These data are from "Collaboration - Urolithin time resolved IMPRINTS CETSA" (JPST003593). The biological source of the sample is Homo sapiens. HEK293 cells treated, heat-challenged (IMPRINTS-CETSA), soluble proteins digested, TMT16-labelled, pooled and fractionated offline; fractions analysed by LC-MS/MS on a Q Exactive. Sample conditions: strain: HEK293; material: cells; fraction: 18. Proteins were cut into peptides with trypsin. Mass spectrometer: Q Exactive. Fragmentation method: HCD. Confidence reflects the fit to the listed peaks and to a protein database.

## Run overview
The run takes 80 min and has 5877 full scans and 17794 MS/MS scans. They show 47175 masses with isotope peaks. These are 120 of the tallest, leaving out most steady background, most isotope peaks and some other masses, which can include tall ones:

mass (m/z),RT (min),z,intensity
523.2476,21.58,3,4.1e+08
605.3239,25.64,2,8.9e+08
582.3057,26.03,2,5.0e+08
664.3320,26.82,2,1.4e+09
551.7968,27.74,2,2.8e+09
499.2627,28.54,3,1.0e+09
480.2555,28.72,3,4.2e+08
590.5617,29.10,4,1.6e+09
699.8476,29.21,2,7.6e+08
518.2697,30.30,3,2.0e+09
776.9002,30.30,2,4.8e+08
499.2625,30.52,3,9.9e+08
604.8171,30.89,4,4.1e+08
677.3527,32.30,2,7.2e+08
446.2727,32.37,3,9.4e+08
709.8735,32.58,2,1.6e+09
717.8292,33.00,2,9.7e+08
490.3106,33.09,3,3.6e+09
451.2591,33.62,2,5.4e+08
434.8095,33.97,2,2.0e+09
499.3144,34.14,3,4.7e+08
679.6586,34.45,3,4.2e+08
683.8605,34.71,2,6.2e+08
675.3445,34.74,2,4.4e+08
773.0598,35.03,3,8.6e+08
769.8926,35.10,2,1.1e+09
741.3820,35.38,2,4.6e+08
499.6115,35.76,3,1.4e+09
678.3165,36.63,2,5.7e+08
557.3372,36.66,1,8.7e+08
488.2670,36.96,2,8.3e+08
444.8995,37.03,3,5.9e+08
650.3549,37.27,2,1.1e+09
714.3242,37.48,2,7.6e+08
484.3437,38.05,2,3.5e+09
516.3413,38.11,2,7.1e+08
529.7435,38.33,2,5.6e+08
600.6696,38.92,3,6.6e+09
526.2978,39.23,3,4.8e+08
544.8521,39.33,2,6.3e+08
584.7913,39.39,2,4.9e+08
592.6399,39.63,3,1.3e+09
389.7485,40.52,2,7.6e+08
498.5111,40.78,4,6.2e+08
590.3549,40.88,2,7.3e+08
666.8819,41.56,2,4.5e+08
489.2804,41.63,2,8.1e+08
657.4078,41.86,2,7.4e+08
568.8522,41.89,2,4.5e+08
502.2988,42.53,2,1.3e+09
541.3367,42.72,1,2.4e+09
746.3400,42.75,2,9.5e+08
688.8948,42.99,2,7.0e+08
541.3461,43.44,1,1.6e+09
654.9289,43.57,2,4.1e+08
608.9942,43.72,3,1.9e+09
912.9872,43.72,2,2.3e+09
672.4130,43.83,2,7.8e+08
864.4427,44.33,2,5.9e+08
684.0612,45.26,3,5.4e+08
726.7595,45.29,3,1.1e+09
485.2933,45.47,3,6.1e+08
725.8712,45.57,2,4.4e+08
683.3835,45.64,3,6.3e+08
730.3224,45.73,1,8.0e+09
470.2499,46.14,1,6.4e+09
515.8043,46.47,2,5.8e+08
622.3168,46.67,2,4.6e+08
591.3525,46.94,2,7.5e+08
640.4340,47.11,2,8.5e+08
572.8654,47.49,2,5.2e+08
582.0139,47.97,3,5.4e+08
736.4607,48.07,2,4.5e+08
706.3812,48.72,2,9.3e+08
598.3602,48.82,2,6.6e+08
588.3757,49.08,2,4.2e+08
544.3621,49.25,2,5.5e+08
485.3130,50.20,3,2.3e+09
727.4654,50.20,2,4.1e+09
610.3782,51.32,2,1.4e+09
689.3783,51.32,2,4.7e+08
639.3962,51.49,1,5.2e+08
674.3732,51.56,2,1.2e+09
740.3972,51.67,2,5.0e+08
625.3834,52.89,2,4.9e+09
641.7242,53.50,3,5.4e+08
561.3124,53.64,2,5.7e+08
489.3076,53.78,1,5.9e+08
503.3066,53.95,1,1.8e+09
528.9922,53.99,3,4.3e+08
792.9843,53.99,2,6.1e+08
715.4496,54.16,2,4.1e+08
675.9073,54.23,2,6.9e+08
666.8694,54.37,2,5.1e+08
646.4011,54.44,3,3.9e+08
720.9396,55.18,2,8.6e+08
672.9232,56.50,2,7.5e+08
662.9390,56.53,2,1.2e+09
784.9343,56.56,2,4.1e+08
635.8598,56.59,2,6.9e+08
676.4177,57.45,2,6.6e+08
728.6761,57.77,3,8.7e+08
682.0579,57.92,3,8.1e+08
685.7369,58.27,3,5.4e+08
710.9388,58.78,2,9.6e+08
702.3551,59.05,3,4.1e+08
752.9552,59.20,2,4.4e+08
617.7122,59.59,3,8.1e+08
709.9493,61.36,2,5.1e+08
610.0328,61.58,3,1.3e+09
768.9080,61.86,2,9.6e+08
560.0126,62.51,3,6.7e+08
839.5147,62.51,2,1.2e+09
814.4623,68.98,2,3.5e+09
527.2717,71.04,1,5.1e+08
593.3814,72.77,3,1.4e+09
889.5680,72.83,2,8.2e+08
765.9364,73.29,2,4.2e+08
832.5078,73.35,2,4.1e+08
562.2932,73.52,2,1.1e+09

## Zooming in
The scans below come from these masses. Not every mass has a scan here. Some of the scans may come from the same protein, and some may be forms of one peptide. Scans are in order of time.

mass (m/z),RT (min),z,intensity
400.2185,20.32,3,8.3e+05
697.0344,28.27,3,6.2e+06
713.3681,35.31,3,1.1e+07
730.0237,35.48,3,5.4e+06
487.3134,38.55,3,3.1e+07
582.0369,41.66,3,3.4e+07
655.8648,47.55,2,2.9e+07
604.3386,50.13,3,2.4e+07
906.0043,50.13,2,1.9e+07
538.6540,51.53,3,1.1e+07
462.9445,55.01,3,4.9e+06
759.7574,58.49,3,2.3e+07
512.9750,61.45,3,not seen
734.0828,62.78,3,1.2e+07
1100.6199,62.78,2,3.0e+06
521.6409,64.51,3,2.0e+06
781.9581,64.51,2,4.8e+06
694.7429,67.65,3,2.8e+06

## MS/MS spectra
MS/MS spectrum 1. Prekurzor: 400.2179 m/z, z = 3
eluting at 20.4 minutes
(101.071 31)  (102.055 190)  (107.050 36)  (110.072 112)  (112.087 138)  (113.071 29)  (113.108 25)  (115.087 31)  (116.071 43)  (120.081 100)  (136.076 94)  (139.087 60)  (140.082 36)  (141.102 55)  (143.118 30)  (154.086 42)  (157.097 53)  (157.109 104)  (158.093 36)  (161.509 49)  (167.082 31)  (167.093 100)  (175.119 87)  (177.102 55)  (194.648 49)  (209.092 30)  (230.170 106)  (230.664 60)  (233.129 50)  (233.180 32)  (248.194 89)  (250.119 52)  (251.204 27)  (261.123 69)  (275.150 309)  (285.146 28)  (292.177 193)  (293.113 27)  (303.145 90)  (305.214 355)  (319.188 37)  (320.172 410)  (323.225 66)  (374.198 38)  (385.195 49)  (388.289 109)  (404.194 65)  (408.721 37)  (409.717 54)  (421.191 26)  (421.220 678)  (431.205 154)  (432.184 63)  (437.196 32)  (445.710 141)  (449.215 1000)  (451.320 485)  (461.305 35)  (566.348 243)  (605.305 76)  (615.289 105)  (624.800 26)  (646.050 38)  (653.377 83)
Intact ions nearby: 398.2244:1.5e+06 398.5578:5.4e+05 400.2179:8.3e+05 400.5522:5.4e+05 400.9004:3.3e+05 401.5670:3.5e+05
Labelled peaks:
451.320: y1+
566.348: y2+
653.377: y3+
320.172: b2+
449.215: b3+
303.145: b2-NH3+
431.205: b3-H2O+
432.184: b3-NH3+
615.289: b5-H2O+
292.177: a2+
421.220: a3+
293.113: internal YE
102.055: imm E
112.087: imm R-NH3
136.076: imm Y
305.214: cleaved tag
Top candidate: RYEPSDK[+304.2071] (near certain, 98%)
Protein: Zinc finger CCCH domain-containing protein 18 (ZC3H18, Q86VM9)

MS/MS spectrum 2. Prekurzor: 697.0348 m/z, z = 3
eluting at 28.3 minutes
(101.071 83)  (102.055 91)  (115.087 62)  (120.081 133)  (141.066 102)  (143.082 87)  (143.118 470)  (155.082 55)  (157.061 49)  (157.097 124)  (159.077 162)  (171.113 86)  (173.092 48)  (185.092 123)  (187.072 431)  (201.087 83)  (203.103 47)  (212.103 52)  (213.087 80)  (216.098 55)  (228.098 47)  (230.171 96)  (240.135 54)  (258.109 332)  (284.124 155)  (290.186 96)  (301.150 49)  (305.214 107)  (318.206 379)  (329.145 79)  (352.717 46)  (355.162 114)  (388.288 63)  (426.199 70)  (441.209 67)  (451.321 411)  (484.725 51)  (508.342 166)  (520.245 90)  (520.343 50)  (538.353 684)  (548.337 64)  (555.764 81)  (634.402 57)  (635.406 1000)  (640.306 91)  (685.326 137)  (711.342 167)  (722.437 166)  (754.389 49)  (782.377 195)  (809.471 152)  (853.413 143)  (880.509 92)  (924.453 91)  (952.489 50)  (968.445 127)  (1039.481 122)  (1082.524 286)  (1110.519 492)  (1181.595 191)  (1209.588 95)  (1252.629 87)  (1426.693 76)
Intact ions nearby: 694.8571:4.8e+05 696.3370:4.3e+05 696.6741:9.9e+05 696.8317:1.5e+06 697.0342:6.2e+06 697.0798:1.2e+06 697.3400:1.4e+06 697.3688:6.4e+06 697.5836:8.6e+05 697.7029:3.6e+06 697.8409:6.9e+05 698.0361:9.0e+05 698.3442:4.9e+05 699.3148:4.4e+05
Labelled peaks:
451.321: y1+
538.353: y2+
635.406: y3+
318.206: y3++
722.437: y4+
809.471: y5+
880.509: y6+
187.072: b2+
258.109: b3+
329.145: b4+
685.326: b7+
782.377: b8+
968.445: b10+
484.725: b10++
1039.481: b11+
520.245: b11++
1110.519: b12+
555.764: b12++
1209.588: b13+
520.343: y2-H2O+
352.717: y4-H2O++
159.077: a2+
301.150: a4+
754.389: a8+
1082.524: a12+
1181.595: a13+
115.087: internal AA-CO
143.082: internal AA
143.118: internal AV-CO
155.082: internal PG
157.097: internal SP-CO
171.113: internal AV
173.092: internal EA-CO
185.092: internal SP
201.087: internal EA
284.124: internal PGE
355.162: internal PGEA
426.199: internal PGEAA
102.055: imm E
305.214: cleaved tag
Top candidate: GEAAAERPGEAAVASSPSK[+304.2071] (near certain, 99%)
Protein: Myristoylated alanine-rich C-kinase substrate (MARCKS, P29966)

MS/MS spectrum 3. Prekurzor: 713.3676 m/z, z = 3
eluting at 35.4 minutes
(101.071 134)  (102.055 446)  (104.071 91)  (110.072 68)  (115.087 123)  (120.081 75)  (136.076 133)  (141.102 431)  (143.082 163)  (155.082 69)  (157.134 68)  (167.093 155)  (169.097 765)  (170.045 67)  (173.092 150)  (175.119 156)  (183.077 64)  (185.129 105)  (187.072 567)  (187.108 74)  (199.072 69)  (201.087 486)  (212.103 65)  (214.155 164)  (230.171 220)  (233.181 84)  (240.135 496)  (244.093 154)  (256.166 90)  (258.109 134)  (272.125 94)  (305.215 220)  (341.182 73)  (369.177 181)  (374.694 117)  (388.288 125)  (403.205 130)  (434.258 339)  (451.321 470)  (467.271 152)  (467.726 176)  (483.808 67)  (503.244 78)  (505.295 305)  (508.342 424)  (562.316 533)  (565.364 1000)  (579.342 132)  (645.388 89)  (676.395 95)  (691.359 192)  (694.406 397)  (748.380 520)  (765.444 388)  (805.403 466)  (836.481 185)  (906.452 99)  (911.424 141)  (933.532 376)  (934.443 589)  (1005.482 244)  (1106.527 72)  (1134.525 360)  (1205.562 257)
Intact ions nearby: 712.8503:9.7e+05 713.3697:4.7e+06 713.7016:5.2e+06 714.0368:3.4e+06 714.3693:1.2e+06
Labelled peaks:
451.321: y1+
508.342: y2+
565.364: y3+
694.406: y4+
765.444: y5+
836.481: y6+
933.532: y7+
467.271: y7++
434.258: b1+
505.295: b2+
562.316: b3+
691.359: b4+
748.380: b5+
805.403: b6+
934.443: b7+
1005.482: b8+
1134.525: b9+
1205.562: b10+
676.395: y4-H2O+
906.452: a7+
1106.527: a9+
115.087: internal AA-CO
141.102: internal AP-CO
143.082: internal AA
169.097: internal AP
173.092: internal EA-CO
183.077: internal EA-H2O
187.072: internal GE
201.087: internal EA
240.135: internal APA
244.093: internal GEG
258.109: internal AGE
272.125: internal AEA
369.177: internal AEAP
102.055: imm E
305.215: cleaved tag
Top candidate: [+304.2071]-EAGEGGEAEAPAAEGGK[+304.2071] (near certain, 99%)
Protein: Myristoylated alanine-rich C-kinase substrate (MARCKS, P29966)

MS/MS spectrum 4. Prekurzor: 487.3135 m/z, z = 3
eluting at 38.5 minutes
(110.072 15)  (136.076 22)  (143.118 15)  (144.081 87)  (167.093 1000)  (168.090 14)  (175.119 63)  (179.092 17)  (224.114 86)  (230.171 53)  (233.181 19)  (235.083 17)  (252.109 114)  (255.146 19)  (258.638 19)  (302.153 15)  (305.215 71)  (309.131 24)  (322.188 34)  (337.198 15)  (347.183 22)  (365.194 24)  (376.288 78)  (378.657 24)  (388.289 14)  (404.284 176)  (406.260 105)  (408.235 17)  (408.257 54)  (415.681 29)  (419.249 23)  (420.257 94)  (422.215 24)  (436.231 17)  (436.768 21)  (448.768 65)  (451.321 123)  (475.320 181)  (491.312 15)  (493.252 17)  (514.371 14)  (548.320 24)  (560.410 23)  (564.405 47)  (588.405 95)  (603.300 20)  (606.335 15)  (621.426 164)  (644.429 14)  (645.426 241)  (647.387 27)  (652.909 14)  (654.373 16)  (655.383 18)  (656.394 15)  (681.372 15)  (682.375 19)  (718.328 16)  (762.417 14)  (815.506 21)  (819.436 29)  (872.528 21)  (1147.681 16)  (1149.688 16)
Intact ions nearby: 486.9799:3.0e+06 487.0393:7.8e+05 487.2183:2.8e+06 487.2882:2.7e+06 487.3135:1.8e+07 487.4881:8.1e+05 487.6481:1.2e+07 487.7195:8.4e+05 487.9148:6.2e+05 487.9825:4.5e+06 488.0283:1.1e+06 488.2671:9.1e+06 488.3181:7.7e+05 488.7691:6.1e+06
Labelled peaks:
451.321: y1+
564.405: y2+
621.426: y3+
815.506: y4+
408.257: y4++
872.528: y5+
436.768: y5++
404.284: b1+
475.320: b2+
588.405: b3+
645.426: b4+
420.257: b5++
448.768: b6++
376.288: a1+
560.410: a3+
309.131: internal GH[+57.0215]G
365.194: internal LGH[+57.0215]
422.215: internal LGH[+57.0215]G
436.231: internal ALGH[+57.0215]
110.072: imm H
305.215: cleaved tag
Top candidate: [+304.2071]-VALGH[+57.0215]GLK[+304.2071] (very likely, 90%)
Protein: FACT complex subunit SSRP1 (SSRP1, Q08945)

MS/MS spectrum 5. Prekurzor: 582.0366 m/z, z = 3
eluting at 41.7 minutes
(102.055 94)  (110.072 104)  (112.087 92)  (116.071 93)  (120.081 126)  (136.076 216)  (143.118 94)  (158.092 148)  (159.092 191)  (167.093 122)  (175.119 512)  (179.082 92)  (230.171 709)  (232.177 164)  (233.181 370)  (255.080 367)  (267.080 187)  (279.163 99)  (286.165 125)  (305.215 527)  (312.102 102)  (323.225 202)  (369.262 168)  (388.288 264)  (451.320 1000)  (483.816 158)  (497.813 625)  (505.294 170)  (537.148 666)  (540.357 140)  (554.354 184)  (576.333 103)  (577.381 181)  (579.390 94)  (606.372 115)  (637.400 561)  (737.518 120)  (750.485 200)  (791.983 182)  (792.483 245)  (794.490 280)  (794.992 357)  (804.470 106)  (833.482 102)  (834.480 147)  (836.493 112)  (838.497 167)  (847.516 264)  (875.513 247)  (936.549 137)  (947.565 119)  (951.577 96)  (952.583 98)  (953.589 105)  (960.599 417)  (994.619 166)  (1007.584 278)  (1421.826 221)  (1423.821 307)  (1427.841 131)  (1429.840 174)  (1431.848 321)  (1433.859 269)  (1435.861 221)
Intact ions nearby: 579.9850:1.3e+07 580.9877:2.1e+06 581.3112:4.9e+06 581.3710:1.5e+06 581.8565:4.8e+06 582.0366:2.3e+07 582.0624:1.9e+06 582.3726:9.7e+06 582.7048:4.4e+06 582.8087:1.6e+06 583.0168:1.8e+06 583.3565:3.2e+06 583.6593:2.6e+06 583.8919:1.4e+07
Labelled peaks:
451.320: y1+
637.400: y2+
750.485: y3+
936.549: y5+
1007.584: y6+
737.518: b1+
369.262: b1++
994.619: b4+
497.813: b4++
554.354: b5++
102.055: imm E
159.092: imm W
305.215: cleaved tag
Top candidate: [+304.2071]-K[+304.2071]AGEIWK[+304.2071] (near certain, 98%)
Protein: FACT complex subunit SSRP1 (SSRP1, Q08945)

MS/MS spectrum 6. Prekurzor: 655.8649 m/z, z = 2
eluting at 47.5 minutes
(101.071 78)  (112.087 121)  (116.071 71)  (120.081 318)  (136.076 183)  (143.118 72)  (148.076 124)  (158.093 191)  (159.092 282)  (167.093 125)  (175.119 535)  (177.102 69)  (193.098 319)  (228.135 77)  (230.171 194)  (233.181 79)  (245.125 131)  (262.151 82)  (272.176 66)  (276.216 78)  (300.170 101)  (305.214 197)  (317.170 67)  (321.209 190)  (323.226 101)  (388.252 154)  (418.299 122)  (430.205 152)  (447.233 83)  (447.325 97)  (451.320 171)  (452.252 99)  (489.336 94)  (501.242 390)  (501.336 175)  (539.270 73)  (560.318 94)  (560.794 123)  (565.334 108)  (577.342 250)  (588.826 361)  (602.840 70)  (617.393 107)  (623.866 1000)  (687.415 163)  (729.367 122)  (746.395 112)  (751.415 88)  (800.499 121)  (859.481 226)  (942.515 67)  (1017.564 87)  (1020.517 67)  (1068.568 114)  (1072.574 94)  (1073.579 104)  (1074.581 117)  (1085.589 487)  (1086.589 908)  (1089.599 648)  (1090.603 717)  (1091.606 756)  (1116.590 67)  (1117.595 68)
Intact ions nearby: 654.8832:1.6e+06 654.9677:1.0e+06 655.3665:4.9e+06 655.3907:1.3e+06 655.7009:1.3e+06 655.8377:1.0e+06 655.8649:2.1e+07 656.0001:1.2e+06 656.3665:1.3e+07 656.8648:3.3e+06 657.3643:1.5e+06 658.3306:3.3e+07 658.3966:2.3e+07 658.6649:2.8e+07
Labelled peaks:
175.119: y1+
262.151: y2+
447.233: y4+
560.318: y5+
746.395: y6+
859.481: y7+
452.252: b1+
565.334: b2+
751.415: b3+
158.093: y1-NH3+
245.125: y2-NH3+
430.205: y4-NH3+
729.367: y6-NH3+
501.336: b2-CH4SO+
687.415: b3-CH4SO+
800.499: b4-CH4SO+
623.866: parent-CH4SO++
112.087: imm R-NH3
159.092: imm W
305.214: cleaved tag
Top candidate: [+304.2071]-M[+15.9949]LWLNASR (near certain, 99%)
Protein: FACT complex subunit SSRP1 (SSRP1, Q08945)

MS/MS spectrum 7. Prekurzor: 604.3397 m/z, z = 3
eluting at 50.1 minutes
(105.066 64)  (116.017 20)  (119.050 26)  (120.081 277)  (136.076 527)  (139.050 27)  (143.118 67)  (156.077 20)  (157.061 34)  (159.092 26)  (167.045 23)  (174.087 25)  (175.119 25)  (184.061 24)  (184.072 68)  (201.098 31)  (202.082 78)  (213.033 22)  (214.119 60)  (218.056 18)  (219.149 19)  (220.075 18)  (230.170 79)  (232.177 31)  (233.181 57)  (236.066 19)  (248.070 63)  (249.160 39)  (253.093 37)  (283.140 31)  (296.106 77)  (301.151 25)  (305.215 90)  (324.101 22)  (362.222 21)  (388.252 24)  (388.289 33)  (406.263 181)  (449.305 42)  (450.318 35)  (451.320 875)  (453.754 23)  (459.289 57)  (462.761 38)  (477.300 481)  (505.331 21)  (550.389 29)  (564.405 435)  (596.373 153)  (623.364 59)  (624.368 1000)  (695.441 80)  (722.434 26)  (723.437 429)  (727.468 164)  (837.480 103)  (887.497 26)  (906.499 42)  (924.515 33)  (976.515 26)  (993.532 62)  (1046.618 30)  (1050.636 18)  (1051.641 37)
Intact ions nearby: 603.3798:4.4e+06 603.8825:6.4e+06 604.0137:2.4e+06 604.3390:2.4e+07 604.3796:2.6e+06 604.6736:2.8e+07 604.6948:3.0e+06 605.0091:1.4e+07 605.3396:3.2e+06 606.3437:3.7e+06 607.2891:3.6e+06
Labelled peaks:
451.320: y1+
564.405: y2+
727.468: y3+
887.497: y4+
406.263: b1+
477.300: b2+
624.368: b3+
723.437: b4+
837.480: b5+
924.515: b6+
459.289: b2-H2O+
906.499: b6-H2O+
449.305: a2+
596.373: a3+
695.441: a4+
174.087: internal NS-CO
184.072: internal NS-H2O
202.082: internal NS
214.119: internal VN
220.075: internal SC[+57.0215]-CO
248.070: internal SC[+57.0215]
283.140: internal VNS-H2O
296.106: internal C[+57.0215]Y-CO
301.151: internal VNS
324.101: internal C[+57.0215]Y
120.081: imm F
136.076: imm Y
305.215: cleaved tag
Top candidate: [+304.2071]-TAFVNSC[+57.0215]YIK[+304.2071] (near certain, 99%)
Protein: Large ribosomal subunit protein mL44 (MRPL44, Q9H9J2)

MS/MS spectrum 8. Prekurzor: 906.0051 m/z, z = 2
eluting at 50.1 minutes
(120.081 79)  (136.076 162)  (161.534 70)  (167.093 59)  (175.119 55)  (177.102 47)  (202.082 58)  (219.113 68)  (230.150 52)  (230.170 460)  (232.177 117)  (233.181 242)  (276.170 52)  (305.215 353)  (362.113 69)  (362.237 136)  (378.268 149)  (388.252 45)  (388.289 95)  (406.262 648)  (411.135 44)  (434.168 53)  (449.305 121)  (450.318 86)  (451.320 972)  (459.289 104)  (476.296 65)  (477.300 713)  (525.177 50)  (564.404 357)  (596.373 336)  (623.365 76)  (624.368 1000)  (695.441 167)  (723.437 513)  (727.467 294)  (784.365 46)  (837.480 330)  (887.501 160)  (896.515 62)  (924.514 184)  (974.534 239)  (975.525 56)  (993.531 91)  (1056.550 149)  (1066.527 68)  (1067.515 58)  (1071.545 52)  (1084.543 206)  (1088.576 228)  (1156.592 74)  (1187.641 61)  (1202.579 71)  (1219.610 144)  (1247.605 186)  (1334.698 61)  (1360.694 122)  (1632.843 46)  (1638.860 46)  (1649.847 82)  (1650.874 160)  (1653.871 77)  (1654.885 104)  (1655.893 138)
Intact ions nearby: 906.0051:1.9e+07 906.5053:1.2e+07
Same neutral mass as scan 7, in a different charge state and at about the same time. Recurring here: scan 7's b3+, b4+, b5+, b6+, y1+, y2+, y3+ and y4+.
Labelled peaks:
451.320: y1+
564.404: y2+
727.467: y3+
887.501: y4+
974.534: y5+
1088.576: y6+
1187.641: y7+
406.262: b1+
477.300: b2+
624.368: b3+
723.437: b4+
837.480: b5+
924.514: b6+
1084.543: b7+
1247.605: b8+
1360.694: b9+
1071.545: y6-NH3+
459.289: b2-H2O+
1066.527: b7-H2O+
1067.515: b7-NH3+
378.268: a1+
449.305: a2+
596.373: a3+
695.441: a4+
896.515: a6+
1056.550: a7+
1219.610: a8+
202.082: internal NS
219.113: internal AF
362.113: internal NSC[+57.0215]
411.135: internal SC[+57.0215]Y
525.177: internal NSC[+57.0215]Y
120.081: imm F
136.076: imm Y
305.215: cleaved tag
Top candidate: [+304.2071]-TAFVNSC[+57.0215]YIK[+304.2071] (near certain, 99%)
Protein: Large ribosomal subunit protein mL44 (MRPL44, Q9H9J2)

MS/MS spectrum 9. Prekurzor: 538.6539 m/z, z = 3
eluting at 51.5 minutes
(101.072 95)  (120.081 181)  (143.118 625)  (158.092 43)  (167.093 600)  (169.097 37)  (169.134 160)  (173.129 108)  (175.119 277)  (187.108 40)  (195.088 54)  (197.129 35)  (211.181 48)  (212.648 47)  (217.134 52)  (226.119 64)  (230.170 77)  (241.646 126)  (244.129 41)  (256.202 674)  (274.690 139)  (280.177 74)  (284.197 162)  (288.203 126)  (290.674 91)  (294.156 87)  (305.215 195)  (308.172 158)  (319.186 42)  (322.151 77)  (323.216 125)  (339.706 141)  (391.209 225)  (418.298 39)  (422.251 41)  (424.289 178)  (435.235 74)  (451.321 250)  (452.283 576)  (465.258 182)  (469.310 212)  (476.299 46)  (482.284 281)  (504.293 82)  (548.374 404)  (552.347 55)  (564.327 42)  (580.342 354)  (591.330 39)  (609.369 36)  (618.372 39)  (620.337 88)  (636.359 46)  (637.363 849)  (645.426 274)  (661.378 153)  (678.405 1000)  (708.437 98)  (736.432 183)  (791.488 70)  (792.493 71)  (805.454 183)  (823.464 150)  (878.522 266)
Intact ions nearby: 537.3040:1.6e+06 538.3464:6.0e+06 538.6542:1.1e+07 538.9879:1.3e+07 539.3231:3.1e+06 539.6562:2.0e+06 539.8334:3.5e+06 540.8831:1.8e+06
Labelled peaks:
175.119: y1+
288.203: y2+
482.284: y3+
241.646: y3++
678.405: y5+
339.706: y5++
791.488: y6+
878.522: y7+
452.283: b1+
580.342: b2+
637.363: b3+
736.432: b4+
823.464: b5+
158.092: y1-NH3+
465.258: y3-NH3+
564.327: y4-NH3+
661.378: y5-NH3+
620.337: b3-NH3+
805.454: b5-H2O+
424.289: a1+
552.347: a2+
609.369: a3+
708.437: a4+
169.097: internal VS-H2O
169.134: internal PV-CO
187.108: internal VS
197.129: internal PV
226.119: internal GVS-H2O
244.129: internal GVS
280.177: internal H[+57.0215]L-CO
294.156: internal VH[+57.0215]
308.172: internal H[+57.0215]L
391.209: internal PVH[+57.0215]
504.293: internal LPVH[+57.0215]
101.072: imm Q
120.081: imm F
305.215: cleaved tag
792.493: y6+ M+1
Top candidate: [+304.2071]-FQGVSLPVH[+57.0215]LR (very likely, 90%)
Protein: Large ribosomal subunit protein mL39 (MRPL39, Q9NYK5)

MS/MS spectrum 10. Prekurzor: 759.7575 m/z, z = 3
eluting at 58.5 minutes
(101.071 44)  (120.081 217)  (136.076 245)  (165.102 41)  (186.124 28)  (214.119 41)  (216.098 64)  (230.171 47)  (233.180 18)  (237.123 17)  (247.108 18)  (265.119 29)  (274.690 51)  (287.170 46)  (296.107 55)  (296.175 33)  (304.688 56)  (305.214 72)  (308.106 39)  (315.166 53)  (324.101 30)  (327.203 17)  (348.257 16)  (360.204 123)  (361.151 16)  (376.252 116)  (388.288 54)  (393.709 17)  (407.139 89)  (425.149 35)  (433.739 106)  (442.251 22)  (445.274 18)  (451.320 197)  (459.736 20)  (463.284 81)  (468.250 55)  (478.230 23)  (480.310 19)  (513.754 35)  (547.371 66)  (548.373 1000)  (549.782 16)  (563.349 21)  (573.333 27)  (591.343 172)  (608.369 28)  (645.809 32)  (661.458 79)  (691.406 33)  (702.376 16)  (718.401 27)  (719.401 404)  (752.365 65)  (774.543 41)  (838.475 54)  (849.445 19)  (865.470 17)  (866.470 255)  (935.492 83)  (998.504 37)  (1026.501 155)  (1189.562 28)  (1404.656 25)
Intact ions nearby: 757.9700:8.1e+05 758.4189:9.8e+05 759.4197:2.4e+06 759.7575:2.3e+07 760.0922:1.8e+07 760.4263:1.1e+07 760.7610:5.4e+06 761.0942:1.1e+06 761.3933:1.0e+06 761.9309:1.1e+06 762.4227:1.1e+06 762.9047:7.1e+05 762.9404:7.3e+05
Labelled peaks:
451.320: y1+
548.373: y2+
274.690: y2++
661.458: y3+
774.543: y4+
376.252: b1+
463.284: b2+
591.343: b3+
719.401: b4+
866.470: b5+
1026.501: b6+
1189.562: b7+
1404.656: b9+
445.274: b2-H2O+
573.333: b3-H2O+
702.376: b4-NH3+
849.445: b5-NH3+
348.257: a1+
563.349: a3+
691.406: a4+
838.475: a5+
998.504: a6+
186.124: internal NV-CO
214.119: internal NV
216.098: internal SQ
237.123: internal YT-CO
247.108: internal YT-H2O
265.119: internal YT
296.107: internal C[+57.0215]Y-CO
308.106: internal FC[+57.0215]
315.166: internal TNV
324.101: internal C[+57.0215]Y
327.203: internal NVL
407.139: internal C[+57.0215]YT-H2O
425.149: internal C[+57.0215]YT
478.230: internal YTNV
101.071: imm Q
120.081: imm F
136.076: imm Y
305.214: cleaved tag
Top candidate: [+304.2071]-ASQQFC[+57.0215]YTNVLIPK[+304.2071] (near certain, 99%)
Protein: Nuclear envelope integral membrane protein 1 (NEMP1, O14524)

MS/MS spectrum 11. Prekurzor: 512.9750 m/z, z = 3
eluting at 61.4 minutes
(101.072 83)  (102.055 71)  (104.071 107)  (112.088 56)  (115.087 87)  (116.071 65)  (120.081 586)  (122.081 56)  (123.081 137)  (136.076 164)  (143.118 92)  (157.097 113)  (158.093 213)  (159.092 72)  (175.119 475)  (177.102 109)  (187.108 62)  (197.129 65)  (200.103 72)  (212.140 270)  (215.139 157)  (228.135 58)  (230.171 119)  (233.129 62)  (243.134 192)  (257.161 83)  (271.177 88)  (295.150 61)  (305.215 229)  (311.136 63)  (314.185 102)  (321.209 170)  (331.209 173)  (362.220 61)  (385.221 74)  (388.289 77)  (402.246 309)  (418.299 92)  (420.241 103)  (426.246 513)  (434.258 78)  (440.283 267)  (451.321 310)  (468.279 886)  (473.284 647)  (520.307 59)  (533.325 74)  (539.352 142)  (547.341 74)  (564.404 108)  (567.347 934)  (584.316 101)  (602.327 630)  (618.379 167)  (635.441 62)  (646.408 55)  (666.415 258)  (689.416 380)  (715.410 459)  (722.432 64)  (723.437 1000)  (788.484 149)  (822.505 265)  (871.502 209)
Labelled peaks:
175.119: y1+
331.209: y3+
402.246: y4+
473.284: y5+
602.327: y6+
715.410: y7+
871.502: y9+
468.279: b1+
567.347: b2+
666.415: b3+
723.437: b4+
822.505: b5+
158.093: y1-NH3+
257.161: y2-NH3+
314.185: y3-NH3+
385.221: y4-NH3+
584.316: y6-H2O+
440.283: a1+
539.352: a2+
157.097: internal VG
200.103: internal AAG
215.139: internal LE-CO
228.135: internal AGV
243.134: internal LE
102.055: imm E
112.088: imm R-NH3
136.076: imm Y
305.215: cleaved tag
Top candidate: [+304.2071]-YVVGVLEAAGVR (near certain, 99%)
Protein: Ribitol 5-phosphate transferase FKRP (FKRP, Q9H9S5)

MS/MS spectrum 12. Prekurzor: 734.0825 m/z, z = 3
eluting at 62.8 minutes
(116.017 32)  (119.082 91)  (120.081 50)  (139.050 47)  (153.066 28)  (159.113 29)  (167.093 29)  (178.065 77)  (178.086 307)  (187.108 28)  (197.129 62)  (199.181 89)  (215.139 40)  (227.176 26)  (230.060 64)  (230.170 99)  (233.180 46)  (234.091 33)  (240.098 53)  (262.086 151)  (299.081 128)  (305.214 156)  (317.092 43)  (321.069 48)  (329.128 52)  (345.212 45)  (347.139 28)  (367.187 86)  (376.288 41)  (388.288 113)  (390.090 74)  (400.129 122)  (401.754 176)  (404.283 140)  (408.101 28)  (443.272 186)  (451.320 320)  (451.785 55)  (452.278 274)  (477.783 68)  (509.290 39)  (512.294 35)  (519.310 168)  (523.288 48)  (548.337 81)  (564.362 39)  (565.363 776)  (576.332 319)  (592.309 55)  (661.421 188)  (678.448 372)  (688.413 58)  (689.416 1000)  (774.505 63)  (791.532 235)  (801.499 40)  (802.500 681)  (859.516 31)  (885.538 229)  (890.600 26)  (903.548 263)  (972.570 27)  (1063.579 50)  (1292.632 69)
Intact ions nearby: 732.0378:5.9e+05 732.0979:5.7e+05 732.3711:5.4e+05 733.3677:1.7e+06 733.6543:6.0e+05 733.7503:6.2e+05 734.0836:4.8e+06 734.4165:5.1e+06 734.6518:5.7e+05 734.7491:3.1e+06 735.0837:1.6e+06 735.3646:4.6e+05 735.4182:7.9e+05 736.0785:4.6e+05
Labelled peaks:
451.320: y1+
565.363: y2+
678.448: y3+
791.532: y4+
890.600: y5+
404.283: b1+
519.310: b2+
576.332: b3+
689.416: b4+
802.500: b5+
903.548: b6+
1063.579: b7+
661.421: y3-NH3+
774.505: y4-NH3+
885.538: b6-H2O+
1292.632: b9-H2O+
376.288: a1+
548.337: a3+
159.113: internal SV-CO
187.108: internal SV
197.129: internal LT-H2O
199.181: internal LL-CO
215.139: internal LT
227.176: internal LL
234.091: internal TC[+57.0215]-CO
262.086: internal TC[+57.0215]
321.069: internal C[+57.0215]C[+57.0215]
329.128: internal C[+57.0215]SV-H2O
347.139: internal C[+57.0215]SV
390.090: internal C[+57.0215]C[+57.0215]S-H2O
408.101: internal C[+57.0215]C[+57.0215]S
305.214: cleaved tag
Top candidate: [+304.2071]-VDGLLTC[+57.0215]C[+57.0215]SVLINK[+304.2071] (near certain, 99%)
Protein: N(G),N(G)-dimethylarginine dimethylaminohydrolase 1 (DDAH1, O94760)

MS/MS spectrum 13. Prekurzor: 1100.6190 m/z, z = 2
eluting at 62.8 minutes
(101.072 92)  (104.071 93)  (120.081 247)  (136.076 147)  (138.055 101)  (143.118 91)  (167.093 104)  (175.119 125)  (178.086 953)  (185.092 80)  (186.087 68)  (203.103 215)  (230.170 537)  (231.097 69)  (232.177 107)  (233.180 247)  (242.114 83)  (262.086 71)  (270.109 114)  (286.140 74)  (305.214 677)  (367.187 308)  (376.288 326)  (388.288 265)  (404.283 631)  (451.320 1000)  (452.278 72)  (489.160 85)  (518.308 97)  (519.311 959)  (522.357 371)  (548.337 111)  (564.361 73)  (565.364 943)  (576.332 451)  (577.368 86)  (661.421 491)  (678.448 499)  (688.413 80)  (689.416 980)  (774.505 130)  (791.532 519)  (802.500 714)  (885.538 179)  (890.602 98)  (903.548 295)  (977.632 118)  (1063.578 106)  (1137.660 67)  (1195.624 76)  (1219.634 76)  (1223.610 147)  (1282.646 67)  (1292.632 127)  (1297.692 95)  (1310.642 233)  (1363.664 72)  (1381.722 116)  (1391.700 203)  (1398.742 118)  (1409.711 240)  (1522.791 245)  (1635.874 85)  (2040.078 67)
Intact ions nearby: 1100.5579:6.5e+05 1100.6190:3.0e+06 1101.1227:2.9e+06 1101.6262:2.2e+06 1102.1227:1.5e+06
The same neutral mass as scan 12, in a different charge state and at about the same time. The peaks in common include that scan's b5+, b6+, b7+, y1+, y2+, y3+, y4+ and y5+.
Labelled peaks:
451.320: y1+
565.364: y2+
678.448: y3+
791.532: y4+
890.602: y5+
977.632: y6+
1137.660: y7+
1297.692: y8+
1398.742: y9+
404.283: b1+
519.311: b2+
576.332: b3+
689.416: b4+
802.500: b5+
903.548: b6+
1063.578: b7+
1223.610: b8+
1310.642: b9+
1409.711: b10+
1522.791: b11+
1635.874: b12+
661.421: y3-NH3+
774.505: y4-NH3+
1381.722: y9-NH3+
885.538: b6-H2O+
1292.632: b9-H2O+
1391.700: b10-H2O+
376.288: a1+
548.337: a3+
1282.646: a9+
262.086: internal TC[+57.0215]
286.140: internal DGL
305.214: cleaved tag
Top candidate: [+304.2071]-VDGLLTC[+57.0215]C[+57.0215]SVLINK[+304.2071] (near certain, 99%)
Protein: N(G),N(G)-dimethylarginine dimethylaminohydrolase 1 (DDAH1, O94760)

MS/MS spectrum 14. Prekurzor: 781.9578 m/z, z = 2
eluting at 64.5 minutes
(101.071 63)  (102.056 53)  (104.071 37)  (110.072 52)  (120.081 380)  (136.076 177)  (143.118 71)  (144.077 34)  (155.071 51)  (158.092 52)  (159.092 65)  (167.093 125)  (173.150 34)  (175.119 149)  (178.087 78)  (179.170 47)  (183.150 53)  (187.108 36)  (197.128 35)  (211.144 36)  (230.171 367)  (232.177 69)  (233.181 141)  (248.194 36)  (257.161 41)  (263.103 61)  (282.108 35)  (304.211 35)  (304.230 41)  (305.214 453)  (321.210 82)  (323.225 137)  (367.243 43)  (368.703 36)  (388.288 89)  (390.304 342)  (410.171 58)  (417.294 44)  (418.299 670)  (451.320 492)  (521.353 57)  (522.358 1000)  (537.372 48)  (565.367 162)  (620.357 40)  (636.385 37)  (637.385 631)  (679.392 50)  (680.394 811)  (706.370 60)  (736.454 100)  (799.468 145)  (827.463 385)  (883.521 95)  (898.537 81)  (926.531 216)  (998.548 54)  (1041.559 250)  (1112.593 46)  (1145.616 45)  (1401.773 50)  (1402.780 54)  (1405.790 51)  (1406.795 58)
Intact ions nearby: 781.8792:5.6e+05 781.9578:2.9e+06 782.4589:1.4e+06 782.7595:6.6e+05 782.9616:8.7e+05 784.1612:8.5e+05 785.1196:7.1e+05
Labelled peaks:
451.320: y1+
522.358: y2+
637.385: y3+
736.454: y4+
883.521: y5+
998.548: y6+
1145.616: y7+
418.299: b1+
565.367: b2+
680.394: b3+
827.463: b4+
926.531: b5+
1041.559: b6+
1112.593: b7+
620.357: y3-NH3+
390.304: a1+
537.372: a2+
799.468: a4+
898.537: a5+
263.103: internal FD
410.171: internal FDF
120.081: imm F
305.214: cleaved tag
Top candidate: [+304.2071]-LFDFVN[+0.9840]AK[+304.2071] (near certain, 99%)
Protein: FACT complex subunit SSRP1 (SSRP1, Q08945)

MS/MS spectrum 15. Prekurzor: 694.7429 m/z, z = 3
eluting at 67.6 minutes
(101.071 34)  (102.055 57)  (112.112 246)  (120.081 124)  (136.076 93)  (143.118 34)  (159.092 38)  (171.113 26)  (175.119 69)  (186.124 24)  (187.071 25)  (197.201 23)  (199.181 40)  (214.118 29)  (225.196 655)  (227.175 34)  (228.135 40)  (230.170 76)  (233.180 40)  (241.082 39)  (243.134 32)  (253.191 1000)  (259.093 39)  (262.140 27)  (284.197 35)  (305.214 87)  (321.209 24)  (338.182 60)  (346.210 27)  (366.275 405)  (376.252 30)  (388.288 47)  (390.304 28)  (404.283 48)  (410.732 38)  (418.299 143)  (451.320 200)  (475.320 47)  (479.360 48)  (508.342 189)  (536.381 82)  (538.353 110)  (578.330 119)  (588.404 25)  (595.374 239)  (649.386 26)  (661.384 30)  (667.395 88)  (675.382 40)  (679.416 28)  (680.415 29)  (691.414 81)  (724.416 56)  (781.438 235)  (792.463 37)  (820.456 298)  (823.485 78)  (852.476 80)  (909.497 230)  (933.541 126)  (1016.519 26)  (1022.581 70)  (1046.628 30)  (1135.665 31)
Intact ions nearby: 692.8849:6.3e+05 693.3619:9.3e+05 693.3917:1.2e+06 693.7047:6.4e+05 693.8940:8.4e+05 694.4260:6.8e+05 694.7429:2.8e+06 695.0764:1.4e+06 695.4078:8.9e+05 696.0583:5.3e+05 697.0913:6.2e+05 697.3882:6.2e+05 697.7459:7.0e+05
Labelled peaks:
451.320: y1+
538.353: y2+
667.395: y3+
823.485: y5+
418.299: b1+
578.330: b2+
691.414: b3+
820.456: b4+
933.541: b5+
1046.628: b6+
649.386: y3-H2O+
390.304: a1+
792.463: a4+
102.055: imm E
305.214: cleaved tag
Top candidate: [+304.2071]-LC[+57.0215]LELLNVGVESK[+304.2071] (near certain, 99%)
Protein: Eukaryotic translation initiation factor 4 gamma 2 (EIF4G2, P78344)

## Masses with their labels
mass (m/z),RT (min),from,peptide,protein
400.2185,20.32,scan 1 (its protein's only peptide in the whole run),RYEPSDK[+304.2071],ZC3H18 (rests on one peptide)
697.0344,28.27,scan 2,GEAAAERPGEAAVASSPSK[+304.2071],MARCKS
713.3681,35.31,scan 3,[+304.2071]-EAGEGGEAEAPAAEGGK[+304.2071],MARCKS
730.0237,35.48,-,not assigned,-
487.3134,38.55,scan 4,[+304.2071]-VALGH[+57.0215]GLK[+304.2071],SSRP1
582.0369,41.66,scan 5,[+304.2071]-K[+304.2071]AGEIWK[+304.2071],SSRP1
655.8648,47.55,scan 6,[+304.2071]-M[+15.9949]LWLNASR,SSRP1
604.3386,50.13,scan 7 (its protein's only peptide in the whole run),[+304.2071]-TAFVNSC[+57.0215]YIK[+304.2071],MRPL44 (rests on one peptide)
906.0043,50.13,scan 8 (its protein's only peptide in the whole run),[+304.2071]-TAFVNSC[+57.0215]YIK[+304.2071],MRPL44 (rests on one peptide)
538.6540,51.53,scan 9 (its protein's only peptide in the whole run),[+304.2071]-FQGVSLPVH[+57.0215]LR,MRPL39 (rests on one peptide)
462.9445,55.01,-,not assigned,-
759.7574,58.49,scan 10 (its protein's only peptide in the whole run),[+304.2071]-ASQQFC[+57.0215]YTNVLIPK[+304.2071],NEMP1 (rests on one peptide)
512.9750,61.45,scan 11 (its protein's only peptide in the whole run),[+304.2071]-YVVGVLEAAGVR,FKRP (rests on one peptide)
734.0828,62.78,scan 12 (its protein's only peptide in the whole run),[+304.2071]-VDGLLTC[+57.0215]C[+57.0215]SVLINK[+304.2071],DDAH1 (rests on one peptide)
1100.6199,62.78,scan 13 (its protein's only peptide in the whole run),[+304.2071]-VDGLLTC[+57.0215]C[+57.0215]SVLINK[+304.2071],DDAH1 (rests on one peptide)
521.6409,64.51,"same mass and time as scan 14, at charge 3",[+304.2071]-LFDFVN[+0.9840]AK[+304.2071],SSRP1
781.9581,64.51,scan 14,[+304.2071]-LFDFVN[+0.9840]AK[+304.2071],SSRP1
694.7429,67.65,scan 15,[+304.2071]-LC[+57.0215]LELLNVGVESK[+304.2071],EIF4G2

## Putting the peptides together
- Scans 2 and 3: 2 peptides of Myristoylated alanine-rich C-kinase substrate (MARCKS, P29966). These scans cover residues 12-30 and 177-193 of its 332 residues.
- Scans 4, 5, 6 and 14: 4 peptides of FACT complex subunit SSRP1 (SSRP1, Q08945). These scans cover residues 56-63, 414-421, 555-562 and 580-586 of its 709 residues.